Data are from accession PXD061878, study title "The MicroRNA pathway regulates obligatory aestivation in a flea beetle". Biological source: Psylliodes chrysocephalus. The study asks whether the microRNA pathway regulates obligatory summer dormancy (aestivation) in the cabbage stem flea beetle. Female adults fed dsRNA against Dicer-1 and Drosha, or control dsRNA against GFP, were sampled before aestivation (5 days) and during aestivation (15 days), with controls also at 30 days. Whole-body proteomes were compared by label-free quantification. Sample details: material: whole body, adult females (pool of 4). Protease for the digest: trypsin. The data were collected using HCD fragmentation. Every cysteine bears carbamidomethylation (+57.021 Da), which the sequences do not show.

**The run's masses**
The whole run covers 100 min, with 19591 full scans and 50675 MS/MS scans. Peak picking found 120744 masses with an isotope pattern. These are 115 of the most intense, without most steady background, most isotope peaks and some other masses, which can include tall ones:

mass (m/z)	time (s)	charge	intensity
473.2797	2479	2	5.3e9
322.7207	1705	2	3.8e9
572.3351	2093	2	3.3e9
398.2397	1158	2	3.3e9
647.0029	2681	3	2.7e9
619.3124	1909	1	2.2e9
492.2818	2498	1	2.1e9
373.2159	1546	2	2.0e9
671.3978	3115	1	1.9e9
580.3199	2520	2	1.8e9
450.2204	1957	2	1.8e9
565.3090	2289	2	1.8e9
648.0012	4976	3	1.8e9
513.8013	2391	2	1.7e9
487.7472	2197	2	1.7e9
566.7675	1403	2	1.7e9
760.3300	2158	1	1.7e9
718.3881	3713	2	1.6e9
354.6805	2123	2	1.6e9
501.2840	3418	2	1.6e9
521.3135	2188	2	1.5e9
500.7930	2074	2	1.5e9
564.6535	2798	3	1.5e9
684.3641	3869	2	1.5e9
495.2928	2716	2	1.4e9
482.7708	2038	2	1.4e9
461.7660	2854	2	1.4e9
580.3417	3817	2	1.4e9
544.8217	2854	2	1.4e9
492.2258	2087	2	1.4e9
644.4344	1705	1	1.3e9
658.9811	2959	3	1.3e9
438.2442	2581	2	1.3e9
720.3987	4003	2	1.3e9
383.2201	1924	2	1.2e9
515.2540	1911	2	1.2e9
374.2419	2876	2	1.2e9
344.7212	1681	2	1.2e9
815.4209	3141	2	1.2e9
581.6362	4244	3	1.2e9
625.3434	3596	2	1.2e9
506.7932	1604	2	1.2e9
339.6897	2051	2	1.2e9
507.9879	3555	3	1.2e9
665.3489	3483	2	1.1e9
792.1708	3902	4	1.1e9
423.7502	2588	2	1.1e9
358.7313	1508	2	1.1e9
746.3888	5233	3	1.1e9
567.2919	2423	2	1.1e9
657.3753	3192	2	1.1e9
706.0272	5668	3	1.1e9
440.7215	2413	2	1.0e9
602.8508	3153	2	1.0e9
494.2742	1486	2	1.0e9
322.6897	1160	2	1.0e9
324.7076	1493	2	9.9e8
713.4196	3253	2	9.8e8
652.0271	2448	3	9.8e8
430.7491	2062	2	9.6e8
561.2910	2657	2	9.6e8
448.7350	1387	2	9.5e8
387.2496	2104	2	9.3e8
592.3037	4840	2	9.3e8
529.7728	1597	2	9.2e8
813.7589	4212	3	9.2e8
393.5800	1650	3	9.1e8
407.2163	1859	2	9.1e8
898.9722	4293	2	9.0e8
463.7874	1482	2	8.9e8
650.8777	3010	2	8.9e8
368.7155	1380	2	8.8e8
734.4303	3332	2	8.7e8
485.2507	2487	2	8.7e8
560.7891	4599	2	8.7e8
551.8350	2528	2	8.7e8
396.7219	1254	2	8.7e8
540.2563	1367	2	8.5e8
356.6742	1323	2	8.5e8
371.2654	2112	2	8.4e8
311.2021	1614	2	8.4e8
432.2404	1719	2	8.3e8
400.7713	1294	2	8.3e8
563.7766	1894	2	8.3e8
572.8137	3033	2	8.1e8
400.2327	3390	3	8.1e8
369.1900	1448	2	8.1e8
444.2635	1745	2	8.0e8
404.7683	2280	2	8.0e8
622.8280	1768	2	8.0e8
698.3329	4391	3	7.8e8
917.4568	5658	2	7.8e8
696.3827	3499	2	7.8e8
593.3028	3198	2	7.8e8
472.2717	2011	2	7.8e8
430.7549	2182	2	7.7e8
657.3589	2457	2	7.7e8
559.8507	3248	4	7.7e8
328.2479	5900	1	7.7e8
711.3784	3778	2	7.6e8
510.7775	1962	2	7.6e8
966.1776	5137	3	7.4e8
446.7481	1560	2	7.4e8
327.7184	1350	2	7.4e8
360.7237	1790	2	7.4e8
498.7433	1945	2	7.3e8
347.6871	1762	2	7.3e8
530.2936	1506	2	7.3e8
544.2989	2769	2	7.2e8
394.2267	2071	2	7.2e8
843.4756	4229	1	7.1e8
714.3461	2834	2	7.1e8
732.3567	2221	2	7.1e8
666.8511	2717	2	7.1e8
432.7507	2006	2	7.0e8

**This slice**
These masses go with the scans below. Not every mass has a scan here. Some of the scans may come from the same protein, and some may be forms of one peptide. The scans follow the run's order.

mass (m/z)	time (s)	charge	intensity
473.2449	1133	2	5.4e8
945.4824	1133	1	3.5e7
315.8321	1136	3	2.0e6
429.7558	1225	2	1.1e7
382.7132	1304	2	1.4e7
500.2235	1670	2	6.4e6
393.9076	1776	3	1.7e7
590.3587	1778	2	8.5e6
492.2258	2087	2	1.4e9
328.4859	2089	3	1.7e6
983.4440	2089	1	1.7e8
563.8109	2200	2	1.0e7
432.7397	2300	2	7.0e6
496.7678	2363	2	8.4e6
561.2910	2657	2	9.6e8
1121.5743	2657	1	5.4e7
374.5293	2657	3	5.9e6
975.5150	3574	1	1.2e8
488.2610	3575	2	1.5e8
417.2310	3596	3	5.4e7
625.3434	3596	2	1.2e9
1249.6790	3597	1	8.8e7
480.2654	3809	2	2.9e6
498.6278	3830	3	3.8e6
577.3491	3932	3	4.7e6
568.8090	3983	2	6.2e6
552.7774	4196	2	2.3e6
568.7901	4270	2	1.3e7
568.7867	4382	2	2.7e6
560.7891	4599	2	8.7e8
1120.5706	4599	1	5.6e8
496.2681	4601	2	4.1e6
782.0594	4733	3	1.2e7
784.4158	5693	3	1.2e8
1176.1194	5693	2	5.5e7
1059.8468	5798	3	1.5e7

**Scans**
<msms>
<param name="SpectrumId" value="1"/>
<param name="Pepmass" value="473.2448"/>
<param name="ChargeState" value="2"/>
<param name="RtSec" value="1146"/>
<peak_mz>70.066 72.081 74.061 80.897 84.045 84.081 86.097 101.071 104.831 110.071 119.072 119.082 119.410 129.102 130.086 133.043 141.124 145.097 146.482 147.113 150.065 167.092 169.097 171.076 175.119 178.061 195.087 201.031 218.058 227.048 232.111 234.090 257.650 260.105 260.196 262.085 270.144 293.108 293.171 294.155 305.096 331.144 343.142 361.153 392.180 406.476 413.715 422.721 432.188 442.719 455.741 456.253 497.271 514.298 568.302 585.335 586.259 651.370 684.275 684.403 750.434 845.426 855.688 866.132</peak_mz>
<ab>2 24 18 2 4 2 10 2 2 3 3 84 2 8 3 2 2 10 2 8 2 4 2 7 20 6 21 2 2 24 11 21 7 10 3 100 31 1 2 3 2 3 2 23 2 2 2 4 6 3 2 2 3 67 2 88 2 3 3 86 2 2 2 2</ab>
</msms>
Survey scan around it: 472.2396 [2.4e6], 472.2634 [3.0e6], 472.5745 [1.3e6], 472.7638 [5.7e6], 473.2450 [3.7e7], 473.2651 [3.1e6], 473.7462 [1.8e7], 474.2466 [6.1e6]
Peak identities: 70.066 immonium P, 72.081 immonium V, 74.061 a1, 84.045 immonium E-H2O, 86.097 immonium L/I, 133.043 immonium C(cam), 169.097 int(AP), 175.119 y1, 232.111 int(CV-CO), 234.090 a2, 257.650 y4²⁺, 260.105 int(CV), 262.085 b2, 293.171 y5²⁺, 331.144 int(CVA), 343.142 b3-H2O, 361.153 b3, 413.715 y7-H2O²⁺, 422.721 y7²⁺, 432.188 b4, 497.271 y4-NH3, 514.298 y4, 585.335 y5, 684.403 y6
Rank 1: TCVAPIER, 99%

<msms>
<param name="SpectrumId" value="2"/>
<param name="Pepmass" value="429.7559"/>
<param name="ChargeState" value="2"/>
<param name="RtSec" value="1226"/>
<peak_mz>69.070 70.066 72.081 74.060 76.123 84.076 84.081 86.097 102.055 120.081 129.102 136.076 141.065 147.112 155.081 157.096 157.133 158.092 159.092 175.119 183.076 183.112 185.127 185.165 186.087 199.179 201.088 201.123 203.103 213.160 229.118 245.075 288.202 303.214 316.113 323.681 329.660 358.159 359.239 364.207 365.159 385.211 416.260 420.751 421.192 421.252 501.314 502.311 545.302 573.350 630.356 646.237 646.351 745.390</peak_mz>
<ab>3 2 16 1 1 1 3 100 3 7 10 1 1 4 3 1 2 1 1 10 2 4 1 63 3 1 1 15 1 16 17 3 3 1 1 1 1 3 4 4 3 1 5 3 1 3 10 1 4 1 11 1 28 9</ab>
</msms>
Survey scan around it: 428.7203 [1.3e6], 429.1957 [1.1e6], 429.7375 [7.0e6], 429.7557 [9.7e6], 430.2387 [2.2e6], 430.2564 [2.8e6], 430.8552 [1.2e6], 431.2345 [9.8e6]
Peak identities: 72.081 immonium V, 74.060 immonium T, 86.097 immonium L/I, 102.055 immonium E, 158.092 y1-NH3, 175.119 y1, 183.112 int(VT-H2O), 185.165 a2, 201.123 int(VT), 213.160 b2, 288.202 y2, 323.681 y5²⁺, 364.207 y6-H2O²⁺, 416.260 y3, 420.751 precursor-H2O²⁺, 421.252 precursor-H2O²⁺+i, 545.302 y4, 646.351 y5
Rank 1: LVTEQLR, 90%

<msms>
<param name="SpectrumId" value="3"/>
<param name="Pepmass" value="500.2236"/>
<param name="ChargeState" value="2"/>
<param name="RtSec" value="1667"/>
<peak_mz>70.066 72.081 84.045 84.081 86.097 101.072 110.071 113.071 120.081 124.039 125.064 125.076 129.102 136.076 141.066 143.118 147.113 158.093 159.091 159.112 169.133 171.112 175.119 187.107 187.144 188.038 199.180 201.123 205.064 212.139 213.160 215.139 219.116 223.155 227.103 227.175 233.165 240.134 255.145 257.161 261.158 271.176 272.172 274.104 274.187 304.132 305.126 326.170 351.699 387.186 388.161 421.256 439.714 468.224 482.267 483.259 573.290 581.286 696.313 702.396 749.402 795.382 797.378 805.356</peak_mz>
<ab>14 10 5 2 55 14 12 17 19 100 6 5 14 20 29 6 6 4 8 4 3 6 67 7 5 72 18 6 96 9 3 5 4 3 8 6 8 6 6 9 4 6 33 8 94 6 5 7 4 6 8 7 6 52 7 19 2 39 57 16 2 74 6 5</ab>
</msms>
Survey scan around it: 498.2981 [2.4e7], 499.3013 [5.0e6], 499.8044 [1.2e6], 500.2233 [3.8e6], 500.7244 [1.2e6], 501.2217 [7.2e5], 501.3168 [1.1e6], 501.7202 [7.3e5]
Peak identities: 72.081 immonium V, 120.081 immonium F, 141.066 b2-CH4SO, 158.093 y1-NH3, 175.119 y1, 205.064 b2, 240.134 b3-CH4SO, 257.161 y2-NH3, 274.187 y2, 304.132 b3, 421.256 y3, 468.224 precursor-CH4SO²⁺, 581.286 y4, 696.313 y5, 795.382 y6
Rank 1: GM(+15.99)VDCFVR, 99%

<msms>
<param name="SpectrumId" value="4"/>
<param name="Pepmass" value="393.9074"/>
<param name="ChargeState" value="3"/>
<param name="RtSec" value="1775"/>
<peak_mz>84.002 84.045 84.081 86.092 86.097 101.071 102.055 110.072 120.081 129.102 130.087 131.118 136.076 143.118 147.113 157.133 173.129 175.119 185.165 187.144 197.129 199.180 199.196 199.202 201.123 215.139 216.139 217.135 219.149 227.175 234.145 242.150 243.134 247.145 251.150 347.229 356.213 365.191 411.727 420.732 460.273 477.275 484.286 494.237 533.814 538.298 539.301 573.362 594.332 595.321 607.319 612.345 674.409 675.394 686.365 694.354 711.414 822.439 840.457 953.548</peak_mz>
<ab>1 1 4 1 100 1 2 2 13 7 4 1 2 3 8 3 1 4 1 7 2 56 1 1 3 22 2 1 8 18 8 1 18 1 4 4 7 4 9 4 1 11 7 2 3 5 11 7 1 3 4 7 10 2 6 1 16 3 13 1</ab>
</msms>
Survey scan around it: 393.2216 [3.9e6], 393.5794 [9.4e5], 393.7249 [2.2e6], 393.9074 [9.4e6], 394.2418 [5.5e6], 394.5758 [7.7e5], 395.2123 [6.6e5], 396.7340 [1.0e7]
Peak identities: 84.045 immonium Q-NH3, 84.081 immonium K-NH3, 86.097 immonium L/I, 101.071 immonium Q, 110.072 immonium H, 129.102 y1-H2O, 130.087 y1-NH3, 147.113 y1, 173.129 int(IS-CO), 199.180 a2, 201.123 int(IS), 215.139 int(LQ(+0.98)-CO), 227.175 b2, 234.145 y2, 243.134 int(LQ(+0.98)), 251.150 int(HI), 347.229 y3, 356.213 y6²⁺, 365.191 int(VQH), 411.727 y7-H2O²⁺, 420.732 y7²⁺, 477.275 y8²⁺, 484.286 y4, 494.237 int(Q(+0.98)VQH), 533.814 y9²⁺, 594.332 y5-H2O, 595.321 y5-NH3, 612.345 y5, 711.414 y6, 822.439 y7-H2O, 840.457 y7, 953.548 y8
Rank 1: LLLQ(+0.98)VQHISK, 99%

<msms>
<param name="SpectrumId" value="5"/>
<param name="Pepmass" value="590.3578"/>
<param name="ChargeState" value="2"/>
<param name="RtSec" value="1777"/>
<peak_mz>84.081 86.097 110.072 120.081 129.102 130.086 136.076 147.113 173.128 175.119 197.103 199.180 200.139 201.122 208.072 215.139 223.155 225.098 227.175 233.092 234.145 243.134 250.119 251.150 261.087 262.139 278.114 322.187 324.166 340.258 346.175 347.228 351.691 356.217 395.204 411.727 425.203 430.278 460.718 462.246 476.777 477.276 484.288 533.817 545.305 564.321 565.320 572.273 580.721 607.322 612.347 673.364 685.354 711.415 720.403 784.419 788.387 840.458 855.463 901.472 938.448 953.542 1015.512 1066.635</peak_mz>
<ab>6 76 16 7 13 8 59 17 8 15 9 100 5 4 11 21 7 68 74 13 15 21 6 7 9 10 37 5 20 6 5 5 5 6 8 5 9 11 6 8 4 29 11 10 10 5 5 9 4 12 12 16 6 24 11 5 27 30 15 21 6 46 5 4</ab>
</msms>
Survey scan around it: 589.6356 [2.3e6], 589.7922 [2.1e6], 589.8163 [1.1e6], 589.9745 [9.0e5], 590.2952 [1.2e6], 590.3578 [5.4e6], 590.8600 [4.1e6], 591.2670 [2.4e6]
Same neutral mass as scan 4, in a different charge state and at about the same time. The peaks in common include scan 4's y3, y4, y5, y6, y7, y8, y8²⁺ and y9²⁺.
Peak identities: 84.081 immonium K-NH3, 86.097 immonium L/I, 110.072 immonium H, 129.102 y1-H2O, 130.086 y1-NH3, 147.113 y1, 173.128 int(IS-CO), 199.180 a2, 201.122 int(IS), 215.139 int(LQ(+0.98)-CO), 223.155 int(HI-CO), 227.175 b2, 234.145 y2, 243.134 int(LQ(+0.98)), 251.150 int(HI), 340.258 b3, 347.228 y3, 356.217 int(LLQ(+0.98)), 411.727 y7-H2O²⁺, 477.276 y8²⁺, 484.288 y4, 533.817 y9²⁺, 612.347 y5, 711.415 y6, 840.458 y7, 953.542 y8, 1066.635 y9
Rank 1: LLLQ(+0.98)VQHISK, 99%

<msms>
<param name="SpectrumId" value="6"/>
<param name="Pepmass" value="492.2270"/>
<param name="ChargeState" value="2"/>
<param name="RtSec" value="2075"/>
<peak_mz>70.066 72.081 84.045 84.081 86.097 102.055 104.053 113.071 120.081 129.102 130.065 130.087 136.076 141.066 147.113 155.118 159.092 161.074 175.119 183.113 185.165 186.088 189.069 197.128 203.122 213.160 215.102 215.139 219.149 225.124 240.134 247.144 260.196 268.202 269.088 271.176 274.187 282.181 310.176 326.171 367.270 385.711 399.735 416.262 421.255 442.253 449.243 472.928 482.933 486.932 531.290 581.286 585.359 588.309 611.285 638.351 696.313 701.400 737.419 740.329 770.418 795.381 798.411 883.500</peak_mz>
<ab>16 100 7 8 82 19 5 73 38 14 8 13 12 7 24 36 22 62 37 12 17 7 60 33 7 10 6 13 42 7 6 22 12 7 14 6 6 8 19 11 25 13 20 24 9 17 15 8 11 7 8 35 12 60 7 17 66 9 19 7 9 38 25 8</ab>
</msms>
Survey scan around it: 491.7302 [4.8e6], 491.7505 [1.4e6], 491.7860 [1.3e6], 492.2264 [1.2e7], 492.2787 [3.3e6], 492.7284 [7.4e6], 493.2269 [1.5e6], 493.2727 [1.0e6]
Compared with scan 3, this peptide measures about 15.99 Da lighter. The peaks in common include scan 3's y1, y2, y3, y4, y5 and y6. Shifted by that mass: that scan's b2 to 189.069.
Peak identities: 72.081 immonium V, 104.053 immonium M, 120.081 immonium F, 161.074 a2, 175.119 y1, 189.069 b2, 274.187 y2, 421.255 y3, 581.286 y4, 696.313 y5, 795.381 y6
Rank 1: GMVDCFVR, 99%

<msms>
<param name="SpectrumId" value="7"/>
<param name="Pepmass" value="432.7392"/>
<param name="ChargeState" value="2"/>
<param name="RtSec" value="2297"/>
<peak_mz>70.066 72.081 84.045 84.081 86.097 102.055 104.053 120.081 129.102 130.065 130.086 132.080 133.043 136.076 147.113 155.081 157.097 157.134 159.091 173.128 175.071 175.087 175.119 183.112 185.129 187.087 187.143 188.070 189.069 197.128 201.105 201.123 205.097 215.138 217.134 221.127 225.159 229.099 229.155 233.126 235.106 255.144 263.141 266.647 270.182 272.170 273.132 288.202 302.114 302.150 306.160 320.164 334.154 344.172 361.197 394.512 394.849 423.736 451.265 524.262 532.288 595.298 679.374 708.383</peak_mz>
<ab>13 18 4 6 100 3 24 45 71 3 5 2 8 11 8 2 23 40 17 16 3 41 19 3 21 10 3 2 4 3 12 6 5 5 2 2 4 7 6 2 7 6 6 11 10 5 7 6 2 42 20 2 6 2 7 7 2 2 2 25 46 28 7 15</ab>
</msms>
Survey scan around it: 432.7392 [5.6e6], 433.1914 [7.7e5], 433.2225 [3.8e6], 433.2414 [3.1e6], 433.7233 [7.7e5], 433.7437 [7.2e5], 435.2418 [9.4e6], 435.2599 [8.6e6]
Peak identities: 72.081 immonium V, 86.097 immonium L/I, 129.102 a2, 136.076 immonium Y, 157.097 b2, 157.134 int(LA-CO), 159.091 immonium W, 175.119 y1, 185.129 int(LA), 235.106 int(AY), 270.182 b3, 344.172 y2-NH3, 361.197 y2, 423.736 precursor-H2O²⁺, 524.262 y3, 595.298 y4, 708.383 y5
Rank 1: GVLAYWR, 95%

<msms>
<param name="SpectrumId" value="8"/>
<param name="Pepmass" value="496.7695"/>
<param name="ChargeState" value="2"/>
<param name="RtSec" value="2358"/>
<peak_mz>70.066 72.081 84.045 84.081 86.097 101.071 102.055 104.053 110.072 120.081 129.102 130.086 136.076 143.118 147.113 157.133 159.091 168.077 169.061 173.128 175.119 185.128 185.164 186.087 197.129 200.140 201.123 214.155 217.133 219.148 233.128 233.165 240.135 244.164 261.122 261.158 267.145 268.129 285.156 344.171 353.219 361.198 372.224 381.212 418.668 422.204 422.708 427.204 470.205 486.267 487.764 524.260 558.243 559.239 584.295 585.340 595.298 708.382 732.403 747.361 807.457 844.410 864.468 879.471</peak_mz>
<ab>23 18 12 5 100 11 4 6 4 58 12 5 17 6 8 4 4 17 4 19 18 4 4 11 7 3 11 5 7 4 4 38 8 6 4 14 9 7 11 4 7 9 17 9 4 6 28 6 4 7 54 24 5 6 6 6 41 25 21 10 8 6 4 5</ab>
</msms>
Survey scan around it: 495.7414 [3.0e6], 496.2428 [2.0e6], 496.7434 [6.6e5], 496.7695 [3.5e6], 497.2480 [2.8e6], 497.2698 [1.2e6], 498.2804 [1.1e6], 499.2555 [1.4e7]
Relative to scan 7, this peptide measures about 128.06 Da heavier. Shared peaks include that scan's y1, y2, y3, y4 and y5. Moved by the same mass: that scan's b2 to 285.156 (b3 here).
Peak identities: 72.081 immonium V, 84.045 immonium Q-NH3, 86.097 immonium L/I, 101.071 a1, 136.076 immonium Y, 157.133 int(LA-CO), 159.091 immonium W, 168.077 b2-H2O, 169.061 b2-NH3, 175.119 y1, 185.128 int(LA), 186.087 b2, 267.145 b3-H2O, 268.129 b3-NH3, 285.156 b3, 344.171 y2-NH3, 361.198 y2, 381.212 b4-NH3, 487.764 precursor-H2O²⁺, 524.260 y3, 595.298 y4, 708.382 y5, 807.457 y6, 864.468 y7
Rank 1: QGVLAYWR, 99%

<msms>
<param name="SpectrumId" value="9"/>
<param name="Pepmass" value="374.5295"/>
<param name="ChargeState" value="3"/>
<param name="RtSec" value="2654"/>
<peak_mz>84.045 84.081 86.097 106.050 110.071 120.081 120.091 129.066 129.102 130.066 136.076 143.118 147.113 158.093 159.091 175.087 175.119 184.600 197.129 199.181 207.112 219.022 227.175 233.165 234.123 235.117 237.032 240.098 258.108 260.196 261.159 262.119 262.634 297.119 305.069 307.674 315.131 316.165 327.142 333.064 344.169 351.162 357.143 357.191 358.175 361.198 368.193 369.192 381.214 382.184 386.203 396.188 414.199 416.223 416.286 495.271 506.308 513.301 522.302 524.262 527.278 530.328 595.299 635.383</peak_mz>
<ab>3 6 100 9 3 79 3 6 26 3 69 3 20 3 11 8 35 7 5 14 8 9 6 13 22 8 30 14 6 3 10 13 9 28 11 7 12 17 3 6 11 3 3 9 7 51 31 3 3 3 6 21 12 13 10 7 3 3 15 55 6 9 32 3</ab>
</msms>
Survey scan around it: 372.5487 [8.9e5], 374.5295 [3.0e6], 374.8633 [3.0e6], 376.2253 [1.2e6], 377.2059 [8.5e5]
Against scan 8, this peptide measures about 129.04 Da heavier. The peaks in common include that scan's y1, y2, y3 and y4. Shifted by that mass: scan 8's b2 to 315.131 (b3 here), b3 to 414.199 (b4 here).
Peak identities: 84.045 immonium E-H2O, 86.097 immonium L/I, 136.076 immonium Y, 158.093 y1-NH3, 159.091 immonium W, 175.119 y1, 240.098 b2-H2O, 258.108 b2, 262.634 y3²⁺, 297.119 b3-H2O, 315.131 b3, 344.169 y2-NH3, 361.198 y2, 386.203 a4, 396.188 b4-H2O, 414.199 b4, 524.262 y3, 527.278 b5, 595.299 y4
Rank 1: EQGVLAYWR, 99%

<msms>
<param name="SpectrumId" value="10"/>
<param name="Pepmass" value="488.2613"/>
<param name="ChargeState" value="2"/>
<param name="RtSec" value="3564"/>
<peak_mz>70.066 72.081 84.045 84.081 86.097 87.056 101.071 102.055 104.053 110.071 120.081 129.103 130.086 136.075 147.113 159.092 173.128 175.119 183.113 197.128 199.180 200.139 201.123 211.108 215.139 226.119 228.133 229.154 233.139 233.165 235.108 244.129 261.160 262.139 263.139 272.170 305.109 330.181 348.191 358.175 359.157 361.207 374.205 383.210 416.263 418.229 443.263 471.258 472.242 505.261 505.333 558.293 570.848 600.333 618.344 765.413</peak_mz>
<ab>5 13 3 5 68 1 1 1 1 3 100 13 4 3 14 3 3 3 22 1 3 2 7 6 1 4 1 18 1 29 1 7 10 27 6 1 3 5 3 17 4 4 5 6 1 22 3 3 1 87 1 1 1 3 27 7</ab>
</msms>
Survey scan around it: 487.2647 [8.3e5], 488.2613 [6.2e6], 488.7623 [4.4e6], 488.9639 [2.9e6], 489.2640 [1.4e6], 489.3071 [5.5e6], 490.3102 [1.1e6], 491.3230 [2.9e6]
Peak identities: 72.081 immonium V, 84.045 a1, 84.081 immonium K-NH3, 86.097 immonium L/I, 101.071 immonium Q, 120.081 immonium F, 129.103 y1-H2O, 130.086 y1-NH3, 147.113 y1, 173.128 int(LS-CO), 183.113 a2, 201.123 int(LS), 211.108 b2, 233.165 int(FL-CO), 244.129 y2-H2O, 261.160 int(FL), 262.139 y2, 330.181 a3, 348.191 int(FLS), 358.175 b3, 359.157 int(SGVD), 361.207 y3, 374.205 y7-H2O²⁺, 383.210 y7²⁺, 418.229 y4, 443.263 a4, 471.258 b4, 505.261 y5, 558.293 b5, 600.333 y6-H2O, 618.344 y6, 765.413 y7
Rank 1: (-17.03)-QVFLSGVDK, 99%

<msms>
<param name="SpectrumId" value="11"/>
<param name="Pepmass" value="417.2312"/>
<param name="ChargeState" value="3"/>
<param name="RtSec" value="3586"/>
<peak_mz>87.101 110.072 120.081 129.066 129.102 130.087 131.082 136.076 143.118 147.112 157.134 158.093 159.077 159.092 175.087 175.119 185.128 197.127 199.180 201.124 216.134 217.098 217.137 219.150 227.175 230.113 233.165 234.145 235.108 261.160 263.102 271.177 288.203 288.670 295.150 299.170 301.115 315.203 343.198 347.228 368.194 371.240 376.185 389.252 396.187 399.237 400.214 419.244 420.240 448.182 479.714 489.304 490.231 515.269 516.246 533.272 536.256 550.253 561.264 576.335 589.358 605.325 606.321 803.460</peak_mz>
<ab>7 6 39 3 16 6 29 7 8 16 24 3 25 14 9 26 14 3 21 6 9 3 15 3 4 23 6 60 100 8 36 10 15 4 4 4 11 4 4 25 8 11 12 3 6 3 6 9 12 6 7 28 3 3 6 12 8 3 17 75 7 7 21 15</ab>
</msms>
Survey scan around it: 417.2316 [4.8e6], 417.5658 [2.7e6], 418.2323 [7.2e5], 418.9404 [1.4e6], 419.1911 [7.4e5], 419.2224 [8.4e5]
Peak identities: 120.081 immonium F, 129.066 int(AG), 129.102 y1-H2O, 130.087 y1-NH3, 131.082 int(SA-CO), 147.112 y1, 157.134 int(LA-CO), 159.077 int(SA), 185.128 int(LA), 201.124 y4-NH3²⁺, 216.134 y2-H2O, 230.113 int(SAA), 233.165 int(FL-CO), 234.145 y2, 235.108 a2, 261.160 int(FL), 263.102 b2, 288.670 y6²⁺, 299.170 int(LAGG), 343.198 int(ISAA), 347.228 y3, 376.185 b3, 489.304 y5, 533.272 a6, 561.264 b6, 576.335 y6, 803.460 y9
Rank 1: DFLAGGISAAISK, 99%

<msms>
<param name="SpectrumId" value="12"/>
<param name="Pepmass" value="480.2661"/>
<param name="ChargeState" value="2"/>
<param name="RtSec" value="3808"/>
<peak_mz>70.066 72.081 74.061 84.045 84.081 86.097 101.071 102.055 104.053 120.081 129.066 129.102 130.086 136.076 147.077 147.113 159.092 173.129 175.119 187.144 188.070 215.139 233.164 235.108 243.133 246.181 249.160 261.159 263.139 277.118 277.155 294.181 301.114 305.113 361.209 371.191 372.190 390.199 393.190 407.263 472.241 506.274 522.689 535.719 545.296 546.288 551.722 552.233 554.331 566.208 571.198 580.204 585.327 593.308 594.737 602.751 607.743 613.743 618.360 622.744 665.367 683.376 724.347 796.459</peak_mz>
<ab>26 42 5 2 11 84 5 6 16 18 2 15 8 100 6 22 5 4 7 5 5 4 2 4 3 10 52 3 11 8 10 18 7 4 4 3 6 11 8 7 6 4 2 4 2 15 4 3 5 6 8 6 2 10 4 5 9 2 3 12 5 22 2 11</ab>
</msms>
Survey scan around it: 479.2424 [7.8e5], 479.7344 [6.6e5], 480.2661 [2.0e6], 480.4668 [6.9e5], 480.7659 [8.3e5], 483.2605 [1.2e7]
Peak identities: 84.045 immonium E-H2O, 84.081 immonium K-NH3, 86.097 immonium L/I, 102.055 immonium E, 120.081 immonium F, 129.102 y1-H2O, 130.086 y1-NH3, 136.076 immonium Y, 147.113 y1, 215.139 int(LE-CO), 233.164 int(FL-CO), 243.133 int(LE), 249.160 a2, 261.159 int(FL), 277.118 int(EF), 277.155 b2, 294.181 y2, 407.263 y3, 554.331 y4, 665.367 y5-H2O, 683.376 y5, 796.459 y6
Rank 1: YLEFLFK, 99%

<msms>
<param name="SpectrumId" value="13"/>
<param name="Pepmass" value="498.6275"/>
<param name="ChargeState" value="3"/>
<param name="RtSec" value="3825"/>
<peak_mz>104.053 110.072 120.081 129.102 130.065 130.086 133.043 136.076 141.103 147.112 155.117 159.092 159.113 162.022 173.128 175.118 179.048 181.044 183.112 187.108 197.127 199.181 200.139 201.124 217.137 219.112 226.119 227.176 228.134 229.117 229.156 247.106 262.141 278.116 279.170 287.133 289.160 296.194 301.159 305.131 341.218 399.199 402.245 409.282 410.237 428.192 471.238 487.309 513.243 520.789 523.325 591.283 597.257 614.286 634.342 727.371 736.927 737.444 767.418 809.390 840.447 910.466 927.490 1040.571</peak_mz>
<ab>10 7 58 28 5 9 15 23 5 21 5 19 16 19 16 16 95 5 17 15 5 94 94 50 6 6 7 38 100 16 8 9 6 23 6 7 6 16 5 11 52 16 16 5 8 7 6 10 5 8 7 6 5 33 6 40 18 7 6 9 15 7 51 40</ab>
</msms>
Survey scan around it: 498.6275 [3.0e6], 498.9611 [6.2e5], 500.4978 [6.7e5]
Peak identities: 110.072 immonium H, 129.102 y1-H2O, 130.086 y1-NH3, 147.112 y1, 199.181 a2, 227.176 b2, 262.141 y2, 341.218 b3, 399.199 y3, 513.243 y4, 520.789 y9²⁺, 597.257 y5-NH3, 614.286 y5, 634.342 y11²⁺, 727.371 y6, 840.447 y7, 910.466 y8-NH3, 927.490 y8, 1040.571 y9
Rank 1: ILNIISIITNHDK, 99%

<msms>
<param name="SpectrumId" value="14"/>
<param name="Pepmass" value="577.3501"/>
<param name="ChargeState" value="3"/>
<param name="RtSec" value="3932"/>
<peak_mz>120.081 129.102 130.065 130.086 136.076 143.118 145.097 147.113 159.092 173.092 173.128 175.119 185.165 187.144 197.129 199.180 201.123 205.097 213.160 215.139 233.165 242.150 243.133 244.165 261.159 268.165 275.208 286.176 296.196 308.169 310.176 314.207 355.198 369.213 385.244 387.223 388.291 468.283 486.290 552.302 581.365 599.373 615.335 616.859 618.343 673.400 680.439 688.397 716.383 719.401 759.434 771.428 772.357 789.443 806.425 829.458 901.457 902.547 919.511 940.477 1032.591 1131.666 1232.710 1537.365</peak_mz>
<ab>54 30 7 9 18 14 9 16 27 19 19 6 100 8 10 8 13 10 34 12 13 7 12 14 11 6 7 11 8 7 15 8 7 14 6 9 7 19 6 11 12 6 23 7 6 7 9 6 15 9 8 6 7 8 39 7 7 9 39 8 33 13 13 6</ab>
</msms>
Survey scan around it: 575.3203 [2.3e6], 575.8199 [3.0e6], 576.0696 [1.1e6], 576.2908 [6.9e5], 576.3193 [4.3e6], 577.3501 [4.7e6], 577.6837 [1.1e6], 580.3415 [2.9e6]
Peak identities: 129.102 y1-H2O, 130.086 y1-NH3, 145.097 int(TA-CO), 147.113 y1, 173.092 int(TA), 173.128 int(VT-CO), 185.165 a2, 187.144 int(LT-CO), 197.129 int(LT-H2O), 201.123 int(VT), 213.160 b2, 215.139 int(LT), 268.165 int(TAL-H2O), 275.208 y2, 286.176 int(TAL), 296.196 b3-H2O, 314.207 b3, 385.244 b4, 387.223 int(TALT), 388.291 y3, 486.290 y4-NH3, 581.365 b6-H2O, 599.373 b6, 616.859 y11²⁺, 618.343 y5, 673.400 y12²⁺, 680.439 b7-H2O, 806.425 y7, 919.511 y8, 1032.591 y9, 1131.666 y10, 1232.710 y11
Rank 1: LVTALTVLLSTDDLKK, 99%

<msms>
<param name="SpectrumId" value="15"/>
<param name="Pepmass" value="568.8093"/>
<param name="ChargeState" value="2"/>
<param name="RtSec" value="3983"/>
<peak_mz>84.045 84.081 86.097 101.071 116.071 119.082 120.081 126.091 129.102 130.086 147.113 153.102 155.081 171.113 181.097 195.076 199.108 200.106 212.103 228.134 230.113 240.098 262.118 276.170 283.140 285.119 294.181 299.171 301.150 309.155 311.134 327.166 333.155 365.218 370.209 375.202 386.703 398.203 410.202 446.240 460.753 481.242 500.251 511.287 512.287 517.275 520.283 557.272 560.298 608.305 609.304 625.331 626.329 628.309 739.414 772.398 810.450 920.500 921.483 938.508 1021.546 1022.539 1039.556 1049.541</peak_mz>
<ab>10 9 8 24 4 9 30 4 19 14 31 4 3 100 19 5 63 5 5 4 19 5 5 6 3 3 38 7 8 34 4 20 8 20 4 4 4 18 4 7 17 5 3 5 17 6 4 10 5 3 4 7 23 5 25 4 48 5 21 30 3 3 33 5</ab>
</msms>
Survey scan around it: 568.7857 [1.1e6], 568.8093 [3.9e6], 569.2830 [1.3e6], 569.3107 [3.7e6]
Peak identities: 84.045 immonium Q-NH3, 84.081 immonium K-NH3, 86.097 immonium L/I, 101.071 immonium Q, 120.081 immonium F, 129.102 y1-H2O, 130.086 y1-NH3, 147.113 y1, 171.113 a2, 181.097 b2-H2O, 199.108 b2, 212.103 int(TQ-H2O), 228.134 int(LN), 230.113 int(TQ), 262.118 int(NF), 276.170 y2-H2O, 283.140 int(TQA-H2O), 294.181 y2, 299.171 a3, 301.150 int(TQA), 309.155 b3-H2O, 327.166 b3, 333.155 int(NFA), 365.218 y3, 370.209 y6²⁺, 375.202 int(LNF), 398.203 b4, 446.240 int(ALNF), 511.287 b5, 512.287 y4, 520.283 y9²⁺, 560.298 precursor-NH3²⁺, 608.305 b6-NH3, 609.304 y5-NH3, 625.331 b6, 626.329 y5, 739.414 y6, 772.398 b7, 810.450 y7, 921.483 y8-NH3, 938.508 y8, 1021.546 y9-H2O, 1022.539 y9-NH3, 1039.556 y9
Rank 1: PTQALNFAFK, 99%

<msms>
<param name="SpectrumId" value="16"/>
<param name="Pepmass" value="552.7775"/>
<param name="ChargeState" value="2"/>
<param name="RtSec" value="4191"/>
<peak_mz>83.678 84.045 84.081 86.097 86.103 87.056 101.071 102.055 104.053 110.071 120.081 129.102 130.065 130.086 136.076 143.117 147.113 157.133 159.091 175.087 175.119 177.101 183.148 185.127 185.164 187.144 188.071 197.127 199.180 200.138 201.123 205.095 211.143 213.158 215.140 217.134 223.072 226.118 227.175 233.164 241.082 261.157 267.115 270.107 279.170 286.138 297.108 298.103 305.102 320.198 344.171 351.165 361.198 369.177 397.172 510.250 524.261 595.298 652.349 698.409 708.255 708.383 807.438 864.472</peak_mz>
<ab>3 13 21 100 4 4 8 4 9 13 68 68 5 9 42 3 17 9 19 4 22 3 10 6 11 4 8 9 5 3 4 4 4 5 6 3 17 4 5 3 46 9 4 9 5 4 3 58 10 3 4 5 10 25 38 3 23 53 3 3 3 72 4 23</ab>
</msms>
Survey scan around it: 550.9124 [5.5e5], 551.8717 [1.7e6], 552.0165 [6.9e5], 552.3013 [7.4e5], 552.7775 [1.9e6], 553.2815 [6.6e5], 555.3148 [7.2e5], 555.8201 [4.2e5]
Relative to scan 9, this peptide measures about 17.03 Da lighter. The peaks in common include that scan's y1, y2, y3 and y4. Moved by the same mass: that scan's b2 to 241.082, b3 to 298.103, b4 to 397.172.
Peak identities: 84.045 immonium E-H2O, 86.097 immonium L/I, 102.055 a1, 136.076 immonium Y, 157.133 int(LA-CO), 159.091 immonium W, 175.119 y1, 185.127 int(LA), 185.164 int(VL-CO), 213.158 int(VL), 223.072 b2-H2O, 241.082 b2, 270.107 a3, 298.103 b3, 344.171 y2-NH3, 361.198 y2, 369.177 a4, 397.172 b4, 524.261 y3, 595.298 y4, 708.383 y5, 864.472 y7
Rank 1: EQ(-17.03)GVLAYWR, 75%; or something else, 25%

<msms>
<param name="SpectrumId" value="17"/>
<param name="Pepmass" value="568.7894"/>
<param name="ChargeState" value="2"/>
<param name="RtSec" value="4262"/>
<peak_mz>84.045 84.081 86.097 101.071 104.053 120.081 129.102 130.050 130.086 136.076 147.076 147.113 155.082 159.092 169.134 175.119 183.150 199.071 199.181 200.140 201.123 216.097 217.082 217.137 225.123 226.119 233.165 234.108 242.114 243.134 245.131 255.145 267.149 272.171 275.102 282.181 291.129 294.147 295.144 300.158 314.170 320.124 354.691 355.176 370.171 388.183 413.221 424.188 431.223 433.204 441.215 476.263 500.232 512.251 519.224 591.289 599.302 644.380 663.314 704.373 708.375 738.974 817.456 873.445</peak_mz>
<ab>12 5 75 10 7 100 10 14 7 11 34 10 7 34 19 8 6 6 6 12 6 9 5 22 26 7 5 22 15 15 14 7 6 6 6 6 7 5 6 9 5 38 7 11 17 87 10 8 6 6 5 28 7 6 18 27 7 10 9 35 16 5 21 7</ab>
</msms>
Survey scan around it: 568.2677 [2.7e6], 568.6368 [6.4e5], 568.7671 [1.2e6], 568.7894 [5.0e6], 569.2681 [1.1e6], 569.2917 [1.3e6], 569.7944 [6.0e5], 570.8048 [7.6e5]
Peak identities: 84.081 immonium K-NH3, 86.097 immonium L/I, 104.053 immonium M, 120.081 immonium F, 129.102 y1-H2O, 130.050 b1, 130.086 y1-NH3, 147.113 y1, 225.123 b2-H2O, 243.134 b2, 294.147 y2, 300.158 int(LAD), 314.170 b3, 354.691 y6²⁺, 424.188 y3-NH3, 441.215 y3, 512.251 y4, 644.380 y6-CH4SO, 708.375 y6
Rank 1: (+42.01)-SLADPVAFM(+15.99)K, 99%

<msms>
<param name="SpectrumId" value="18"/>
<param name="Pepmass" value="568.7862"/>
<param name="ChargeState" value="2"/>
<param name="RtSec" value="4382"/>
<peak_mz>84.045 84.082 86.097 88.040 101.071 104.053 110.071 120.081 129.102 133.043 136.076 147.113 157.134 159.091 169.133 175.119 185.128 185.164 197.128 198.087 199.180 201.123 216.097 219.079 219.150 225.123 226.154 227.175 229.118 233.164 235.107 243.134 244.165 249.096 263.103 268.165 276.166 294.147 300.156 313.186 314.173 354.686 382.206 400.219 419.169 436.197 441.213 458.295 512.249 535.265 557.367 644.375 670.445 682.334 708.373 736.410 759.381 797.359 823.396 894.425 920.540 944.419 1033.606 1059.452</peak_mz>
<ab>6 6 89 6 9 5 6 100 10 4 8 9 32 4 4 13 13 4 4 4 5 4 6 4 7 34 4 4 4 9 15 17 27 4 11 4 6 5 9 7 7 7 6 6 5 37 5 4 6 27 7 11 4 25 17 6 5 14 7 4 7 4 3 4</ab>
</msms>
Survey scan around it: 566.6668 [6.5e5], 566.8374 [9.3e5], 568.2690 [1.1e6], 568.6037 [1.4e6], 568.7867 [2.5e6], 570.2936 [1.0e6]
The same precursor as scan 17, but 2 min later. Shared peaks include that scan's b2, b3, y1, y2, y3, y4, y6 and y6²⁺.
Peak identities: 84.082 immonium K-NH3, 86.097 immonium L/I, 88.040 immonium D, 104.053 immonium M, 120.081 immonium F, 129.102 y1-H2O, 147.113 y1, 157.134 int(LA-CO), 169.133 int(PV-CO), 185.128 int(LA), 197.128 int(PV), 225.123 b2-H2O, 243.134 b2, 268.165 int(PVA), 294.147 y2, 300.156 int(LAD), 314.173 b3, 354.686 y6²⁺, 441.213 y3, 512.249 y4, 644.375 y6-CH4SO, 708.373 y6, 823.396 y7, 894.425 y8
Rank 1: (+42.01)-SLADPVAFM(+15.99)K, 99%

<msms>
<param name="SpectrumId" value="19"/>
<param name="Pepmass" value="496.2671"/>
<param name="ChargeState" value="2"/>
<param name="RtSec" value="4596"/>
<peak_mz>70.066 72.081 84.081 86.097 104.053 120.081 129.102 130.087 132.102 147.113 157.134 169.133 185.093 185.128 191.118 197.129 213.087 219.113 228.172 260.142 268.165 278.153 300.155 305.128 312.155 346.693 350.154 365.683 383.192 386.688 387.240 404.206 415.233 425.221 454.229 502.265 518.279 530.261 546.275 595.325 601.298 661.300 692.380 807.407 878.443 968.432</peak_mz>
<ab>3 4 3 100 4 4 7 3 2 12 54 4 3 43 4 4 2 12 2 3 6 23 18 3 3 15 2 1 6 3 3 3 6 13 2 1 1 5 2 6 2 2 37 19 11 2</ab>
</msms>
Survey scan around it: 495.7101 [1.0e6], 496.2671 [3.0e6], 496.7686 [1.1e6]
Peak identities: 70.066 immonium P, 72.081 immonium V, 84.081 immonium K-NH3, 86.097 immonium L/I, 104.053 immonium M, 120.081 immonium F, 129.102 y1-H2O, 130.087 y1-NH3, 147.113 y1, 157.134 a2, 169.133 int(PV-CO), 185.093 int(DP-CO), 185.128 b2, 191.118 int(AF-CO), 197.129 int(PV), 213.087 int(DP), 219.113 int(AF), 260.142 y2-H2O, 268.165 int(PVA), 278.153 y2, 300.155 b3, 312.155 int(DPV), 346.693 y6²⁺, 350.154 int(AFM), 383.192 int(ADPV), 404.206 y7²⁺, 415.233 int(PVAF), 425.221 y3, 546.275 int(PVAFM), 595.325 y5, 692.380 y6, 807.407 y7, 878.443 y8
Rank 1: LADPVAFMK, 99%

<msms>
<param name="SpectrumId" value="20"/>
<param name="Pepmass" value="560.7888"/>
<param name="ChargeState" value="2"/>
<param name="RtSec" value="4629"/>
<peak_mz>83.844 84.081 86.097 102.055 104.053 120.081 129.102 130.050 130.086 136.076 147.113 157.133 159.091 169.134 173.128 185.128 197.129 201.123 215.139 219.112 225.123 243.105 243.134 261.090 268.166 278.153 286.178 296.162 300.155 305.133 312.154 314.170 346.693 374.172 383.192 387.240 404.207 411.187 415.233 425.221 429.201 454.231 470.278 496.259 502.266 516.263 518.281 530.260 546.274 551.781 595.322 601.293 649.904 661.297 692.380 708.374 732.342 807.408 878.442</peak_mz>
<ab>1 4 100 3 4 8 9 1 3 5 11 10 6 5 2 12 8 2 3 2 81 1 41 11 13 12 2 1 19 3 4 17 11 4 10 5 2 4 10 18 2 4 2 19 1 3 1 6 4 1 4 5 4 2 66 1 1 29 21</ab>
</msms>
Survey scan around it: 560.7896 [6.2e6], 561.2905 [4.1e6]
Against scan 18, the neutral mass is about 15.99 Da lighter. The peaks in common include scan 18's b2, b3 and y1. Shifted by that mass, divided by the ion's charge: that scan's y2 to 278.153, y3 to 425.221, y4 to 496.259, y6 to 692.380, y6²⁺ to 346.693.
Peak identities: 84.081 immonium K-NH3, 86.097 immonium L/I, 102.055 a1, 104.053 immonium M, 120.081 immonium F, 129.102 y1-H2O, 130.050 b1, 130.086 y1-NH3, 147.113 y1, 157.133 int(LA-CO), 169.134 int(PV-CO), 185.128 int(LA), 197.129 int(PV), 215.139 a2, 219.112 int(AF), 225.123 b2-H2O, 243.134 b2, 268.166 int(PVA), 278.153 y2, 286.178 a3, 296.162 b3-H2O, 300.155 int(LAD), 312.154 int(DPV), 314.170 b3, 346.693 y6²⁺, 383.192 int(ADPV), 404.207 y7²⁺, 411.187 b4-H2O, 415.233 int(PVAF), 425.221 y3, 429.201 b4, 496.259 y4, 546.274 int(PVAFM), 551.781 precursor-H2O²⁺, 595.322 y5, 692.380 y6, 807.408 y7, 878.442 y8
Rank 1: (+42.01)-SLADPVAFMK, 99%

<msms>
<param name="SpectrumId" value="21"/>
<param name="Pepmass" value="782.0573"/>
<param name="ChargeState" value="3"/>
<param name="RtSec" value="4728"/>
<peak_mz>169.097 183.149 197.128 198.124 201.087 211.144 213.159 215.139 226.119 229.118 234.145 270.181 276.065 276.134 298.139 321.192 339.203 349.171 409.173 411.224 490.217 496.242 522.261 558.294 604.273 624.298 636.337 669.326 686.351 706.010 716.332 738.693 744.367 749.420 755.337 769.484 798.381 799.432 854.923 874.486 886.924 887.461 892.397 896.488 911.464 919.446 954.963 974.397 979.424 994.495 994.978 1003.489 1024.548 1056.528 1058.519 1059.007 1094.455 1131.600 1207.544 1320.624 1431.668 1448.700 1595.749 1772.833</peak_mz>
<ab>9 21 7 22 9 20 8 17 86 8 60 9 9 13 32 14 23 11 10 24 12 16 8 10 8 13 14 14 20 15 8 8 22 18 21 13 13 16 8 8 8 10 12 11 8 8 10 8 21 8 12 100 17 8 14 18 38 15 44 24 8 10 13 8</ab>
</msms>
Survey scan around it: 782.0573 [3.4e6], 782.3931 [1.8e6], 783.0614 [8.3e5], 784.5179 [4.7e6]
Peak identities: 169.097 int(PA), 183.149 a2, 198.124 int(PQ-CO), 201.087 int(AE), 211.144 b2, 226.119 int(PQ), 229.118 int(ID), 234.145 y2, 276.134 int(FQ), 298.139 int(PAE), 321.192 b3-H2O, 339.203 b3, 349.171 y3, 411.224 int(PAEL), 490.217 y8²⁺, 496.242 y4, 558.294 int(PAELF), 604.273 y10²⁺, 624.298 y5, 636.337 b6, 669.326 y17³⁺, 686.351 int(PAELFQ), 716.332 y12-NH3²⁺, 744.367 y19³⁺, 749.420 b7, 755.337 y6, 798.381 y13²⁺, 854.923 y14²⁺, 892.397 y7, 896.488 b8, 919.446 y15²⁺, 954.963 y16²⁺, 979.424 y8, 994.978 y17-NH3²⁺, 1003.489 y17²⁺, 1024.548 b9, 1058.519 y18-H2O²⁺, 1059.007 y18-NH3²⁺, 1094.455 y9, 1207.544 y10, 1320.624 y11, 1431.668 y12-NH3, 1595.749 y13
Rank 1: IPQPAELFQIIDSHMQFDSK, 99%

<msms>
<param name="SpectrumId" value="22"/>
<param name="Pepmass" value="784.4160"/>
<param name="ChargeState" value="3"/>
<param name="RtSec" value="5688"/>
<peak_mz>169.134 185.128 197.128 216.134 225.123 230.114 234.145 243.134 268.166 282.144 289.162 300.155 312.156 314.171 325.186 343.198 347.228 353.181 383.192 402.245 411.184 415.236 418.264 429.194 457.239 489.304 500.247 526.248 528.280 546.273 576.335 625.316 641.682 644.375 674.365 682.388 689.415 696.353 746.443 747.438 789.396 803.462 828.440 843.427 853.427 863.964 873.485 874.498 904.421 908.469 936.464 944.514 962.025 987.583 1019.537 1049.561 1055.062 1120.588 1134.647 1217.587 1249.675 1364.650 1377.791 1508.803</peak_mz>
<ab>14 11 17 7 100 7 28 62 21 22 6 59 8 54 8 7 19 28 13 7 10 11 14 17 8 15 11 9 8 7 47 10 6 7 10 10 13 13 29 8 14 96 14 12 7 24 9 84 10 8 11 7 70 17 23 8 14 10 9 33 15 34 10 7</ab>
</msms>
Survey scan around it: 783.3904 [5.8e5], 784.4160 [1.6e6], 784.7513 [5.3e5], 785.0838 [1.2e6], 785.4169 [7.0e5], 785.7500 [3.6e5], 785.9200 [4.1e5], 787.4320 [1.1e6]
Compared with scan 20, the neutral mass is about 1230.66 Da heavier. The peaks in common include scan 20's b2, b3 and b4. Shifted by that mass, divided by the ion's charge: scan 20's y1 to 1377.791 (y14 here), y2 to 1508.803 (y15 here), y6²⁺ to 962.025 (y19²⁺ here), y7²⁺ to 1019.537 (y20²⁺ here).
Peak identities: 169.134 int(PV-CO), 185.128 int(LA), 197.128 int(PV), 216.134 y2-H2O, 225.123 b2-H2O, 230.114 int(SAA), 234.145 y2, 243.134 b2, 268.166 int(PVA), 300.155 int(LAD), 312.156 int(DPV), 314.171 b3, 343.198 int(ISAA), 347.228 y3, 383.192 int(ADPV), 411.184 b4-H2O, 415.236 int(PVAF), 418.264 y4, 429.194 b4, 489.304 y5, 526.248 b5, 546.273 int(PVAFM), 576.335 y6, 625.316 b6, 674.365 int(PVAFMK), 689.415 y7, 696.353 b7, 746.443 y8, 803.462 y9, 828.440 y16²⁺, 843.427 b8, 863.964 y17²⁺, 874.498 y10, 962.025 y19²⁺, 987.583 y11, 1019.537 y20²⁺, 1055.062 y21²⁺, 1134.647 y12, 1217.587 b11, 1249.675 y13, 1364.650 b12, 1377.791 y14, 1508.803 y15
Rank 1: (+42.01)-SLADPVAFMKDFLAGGISAAISK, 99%

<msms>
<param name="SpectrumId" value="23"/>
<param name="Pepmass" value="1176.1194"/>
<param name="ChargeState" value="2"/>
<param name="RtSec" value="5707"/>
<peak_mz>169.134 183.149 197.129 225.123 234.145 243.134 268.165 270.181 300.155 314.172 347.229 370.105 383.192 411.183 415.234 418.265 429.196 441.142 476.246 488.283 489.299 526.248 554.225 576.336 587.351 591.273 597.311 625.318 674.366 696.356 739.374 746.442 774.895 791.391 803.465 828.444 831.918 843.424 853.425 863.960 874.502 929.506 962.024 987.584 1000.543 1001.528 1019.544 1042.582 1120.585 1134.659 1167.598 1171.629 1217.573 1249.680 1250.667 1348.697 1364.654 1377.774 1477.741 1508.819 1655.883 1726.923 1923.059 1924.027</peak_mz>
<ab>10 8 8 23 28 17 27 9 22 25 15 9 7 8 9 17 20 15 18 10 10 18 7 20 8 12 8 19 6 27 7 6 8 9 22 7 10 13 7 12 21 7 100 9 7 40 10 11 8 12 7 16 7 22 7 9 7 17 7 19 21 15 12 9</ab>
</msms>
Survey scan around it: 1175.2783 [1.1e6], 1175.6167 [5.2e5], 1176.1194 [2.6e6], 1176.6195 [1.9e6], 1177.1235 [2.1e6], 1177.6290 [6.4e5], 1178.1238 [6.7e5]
The same neutral mass as scan 22, at another charge and at about the same time. Recurring here: scan 22's y12, y13, y14, y15, y16²⁺, y17²⁺, y19²⁺ and y20²⁺.
Peak identities: 169.134 int(PV-CO), 197.129 int(PV), 225.123 b2-H2O, 234.145 y2, 243.134 b2, 268.165 int(PVA), 300.155 int(LAD), 314.172 b3, 347.229 y3, 383.192 int(ADPV), 411.183 b4-H2O, 415.234 int(PVAF), 418.265 y4, 429.196 b4, 489.299 y5, 526.248 b5, 576.336 y6, 625.318 b6, 674.366 int(PVAFMK), 696.356 b7, 739.374 b13²⁺, 746.442 y8, 774.895 b14²⁺, 803.465 y9, 828.444 y16²⁺, 831.918 b16²⁺, 843.424 b8, 863.960 y17²⁺, 874.502 y10, 962.024 y19²⁺, 987.584 y11, 1019.544 y20²⁺, 1134.659 y12, 1167.598 precursor-NH3²⁺, 1217.573 b11, 1249.680 y13, 1364.654 b12, 1377.774 y14, 1477.741 b13, 1508.819 y15, 1655.883 y16, 1726.923 y17, 1923.059 y19
Rank 1: (+42.01)-SLADPVAFMKDFLAGGISAAISK, 99%

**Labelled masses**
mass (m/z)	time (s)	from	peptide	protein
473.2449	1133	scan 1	TCVAPIER	ADP/ATP translocase (A0A9P0G7R3)
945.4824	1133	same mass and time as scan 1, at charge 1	TCVAPIER	ADP/ATP translocase (A0A9P0G7R3)
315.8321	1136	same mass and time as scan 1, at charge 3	TCVAPIER	ADP/ATP translocase (A0A9P0G7R3)
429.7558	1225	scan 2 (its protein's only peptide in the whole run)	LVTEQLR	CIDE-N domain-containing protein (A0A9P0GHS6) (rests on one peptide)
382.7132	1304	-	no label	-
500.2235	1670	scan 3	GM(+15.99)VDCFVR	ADP/ATP translocase (A0A9P0G7R3)
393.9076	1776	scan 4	LLLQ(+0.98)VQHISK	ADP/ATP translocase (A0A9P0G7R3)
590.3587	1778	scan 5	LLLQ(+0.98)VQHISK	ADP/ATP translocase (A0A9P0G7R3)
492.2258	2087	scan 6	GMVDCFVR	ADP/ATP translocase (A0A9P0G7R3)
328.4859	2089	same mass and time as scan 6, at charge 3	GMVDCFVR	ADP/ATP translocase (A0A9P0G7R3)
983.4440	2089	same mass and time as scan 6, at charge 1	GMVDCFVR	ADP/ATP translocase (A0A9P0G7R3)
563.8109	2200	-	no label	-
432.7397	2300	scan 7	GVLAYWR	ADP/ATP translocase (A0A9P0G7R3)
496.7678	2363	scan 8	QGVLAYWR	ADP/ATP translocase (A0A9P0G7R3)
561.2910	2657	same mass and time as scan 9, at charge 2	EQGVLAYWR	ADP/ATP translocase (A0A9P0G7R3)
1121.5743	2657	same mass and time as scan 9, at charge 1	EQGVLAYWR	ADP/ATP translocase (A0A9P0G7R3)
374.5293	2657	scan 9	EQGVLAYWR	ADP/ATP translocase (A0A9P0G7R3)
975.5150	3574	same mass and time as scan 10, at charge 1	(-17.03)-QVFLSGVDK	ADP/ATP translocase (A0A9P0G7R3)
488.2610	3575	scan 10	(-17.03)-QVFLSGVDK	ADP/ATP translocase (A0A9P0G7R3)
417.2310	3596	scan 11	DFLAGGISAAISK	ADP/ATP translocase (A0A9P0G7R3)
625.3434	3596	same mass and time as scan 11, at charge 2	DFLAGGISAAISK	ADP/ATP translocase (A0A9P0G7R3)
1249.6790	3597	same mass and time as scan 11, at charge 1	DFLAGGISAAISK	ADP/ATP translocase (A0A9P0G7R3)
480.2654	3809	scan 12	YLEFLFK	Uncharacterized protein (A0A9P0CYJ9)
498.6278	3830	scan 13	ILNIISIITNHDK	Uncharacterized protein (A0A9P0CYJ9)
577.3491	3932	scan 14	LVTALTVLLSTDDLKK	Uncharacterized protein (A0A9P0CYJ9)
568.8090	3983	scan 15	PTQALNFAFK	ADP/ATP translocase (A0A9P0G7R3)
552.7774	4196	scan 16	EQ(-17.03)GVLAYWR (uncertain)	ADP/ATP translocase (A0A9P0G7R3), if the peptide is right
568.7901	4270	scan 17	(+42.01)-SLADPVAFM(+15.99)K	ADP/ATP translocase (A0A9P0G7R3)
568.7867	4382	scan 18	(+42.01)-SLADPVAFM(+15.99)K	ADP/ATP translocase (A0A9P0G7R3)
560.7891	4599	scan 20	(+42.01)-SLADPVAFMK	ADP/ATP translocase (A0A9P0G7R3)
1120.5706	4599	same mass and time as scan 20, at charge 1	(+42.01)-SLADPVAFMK	ADP/ATP translocase (A0A9P0G7R3)
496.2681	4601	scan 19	LADPVAFMK	ADP/ATP translocase (A0A9P0G7R3)
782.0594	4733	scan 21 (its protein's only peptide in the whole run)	IPQPAELFQIIDSHMQFDSK	Selenoprotein T (A0A9P0CZK5) (rests on one peptide)
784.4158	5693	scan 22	(+42.01)-SLADPVAFMKDFLAGGISAAISK	ADP/ATP translocase (A0A9P0G7R3)
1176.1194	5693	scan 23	(+42.01)-SLADPVAFMKDFLAGGISAAISK	ADP/ATP translocase (A0A9P0G7R3)
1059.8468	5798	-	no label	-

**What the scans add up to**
- Scans 1, 3, 4, 5, 6, 7, 8, 9, 10, 11, 15, 17, 18, 19, 20, 22 and 23: 12 peptides of ADP/ATP translocase (PSYICH_LOCUS1589, A0A9P0G7R3). These scans cover residues 2-32, 35-44, 54-61, 65-73, 84-93 and 98-106 of its 300 residues. Scan 16 may belong here too.
- Scans 12, 13 and 14: 3 peptides of Uncharacterized protein (PSYICH_LOCUS11565, A0A9P0CYJ9). These scans cover residues 482-488, 619-631 and 739-754 of its 1187 residues.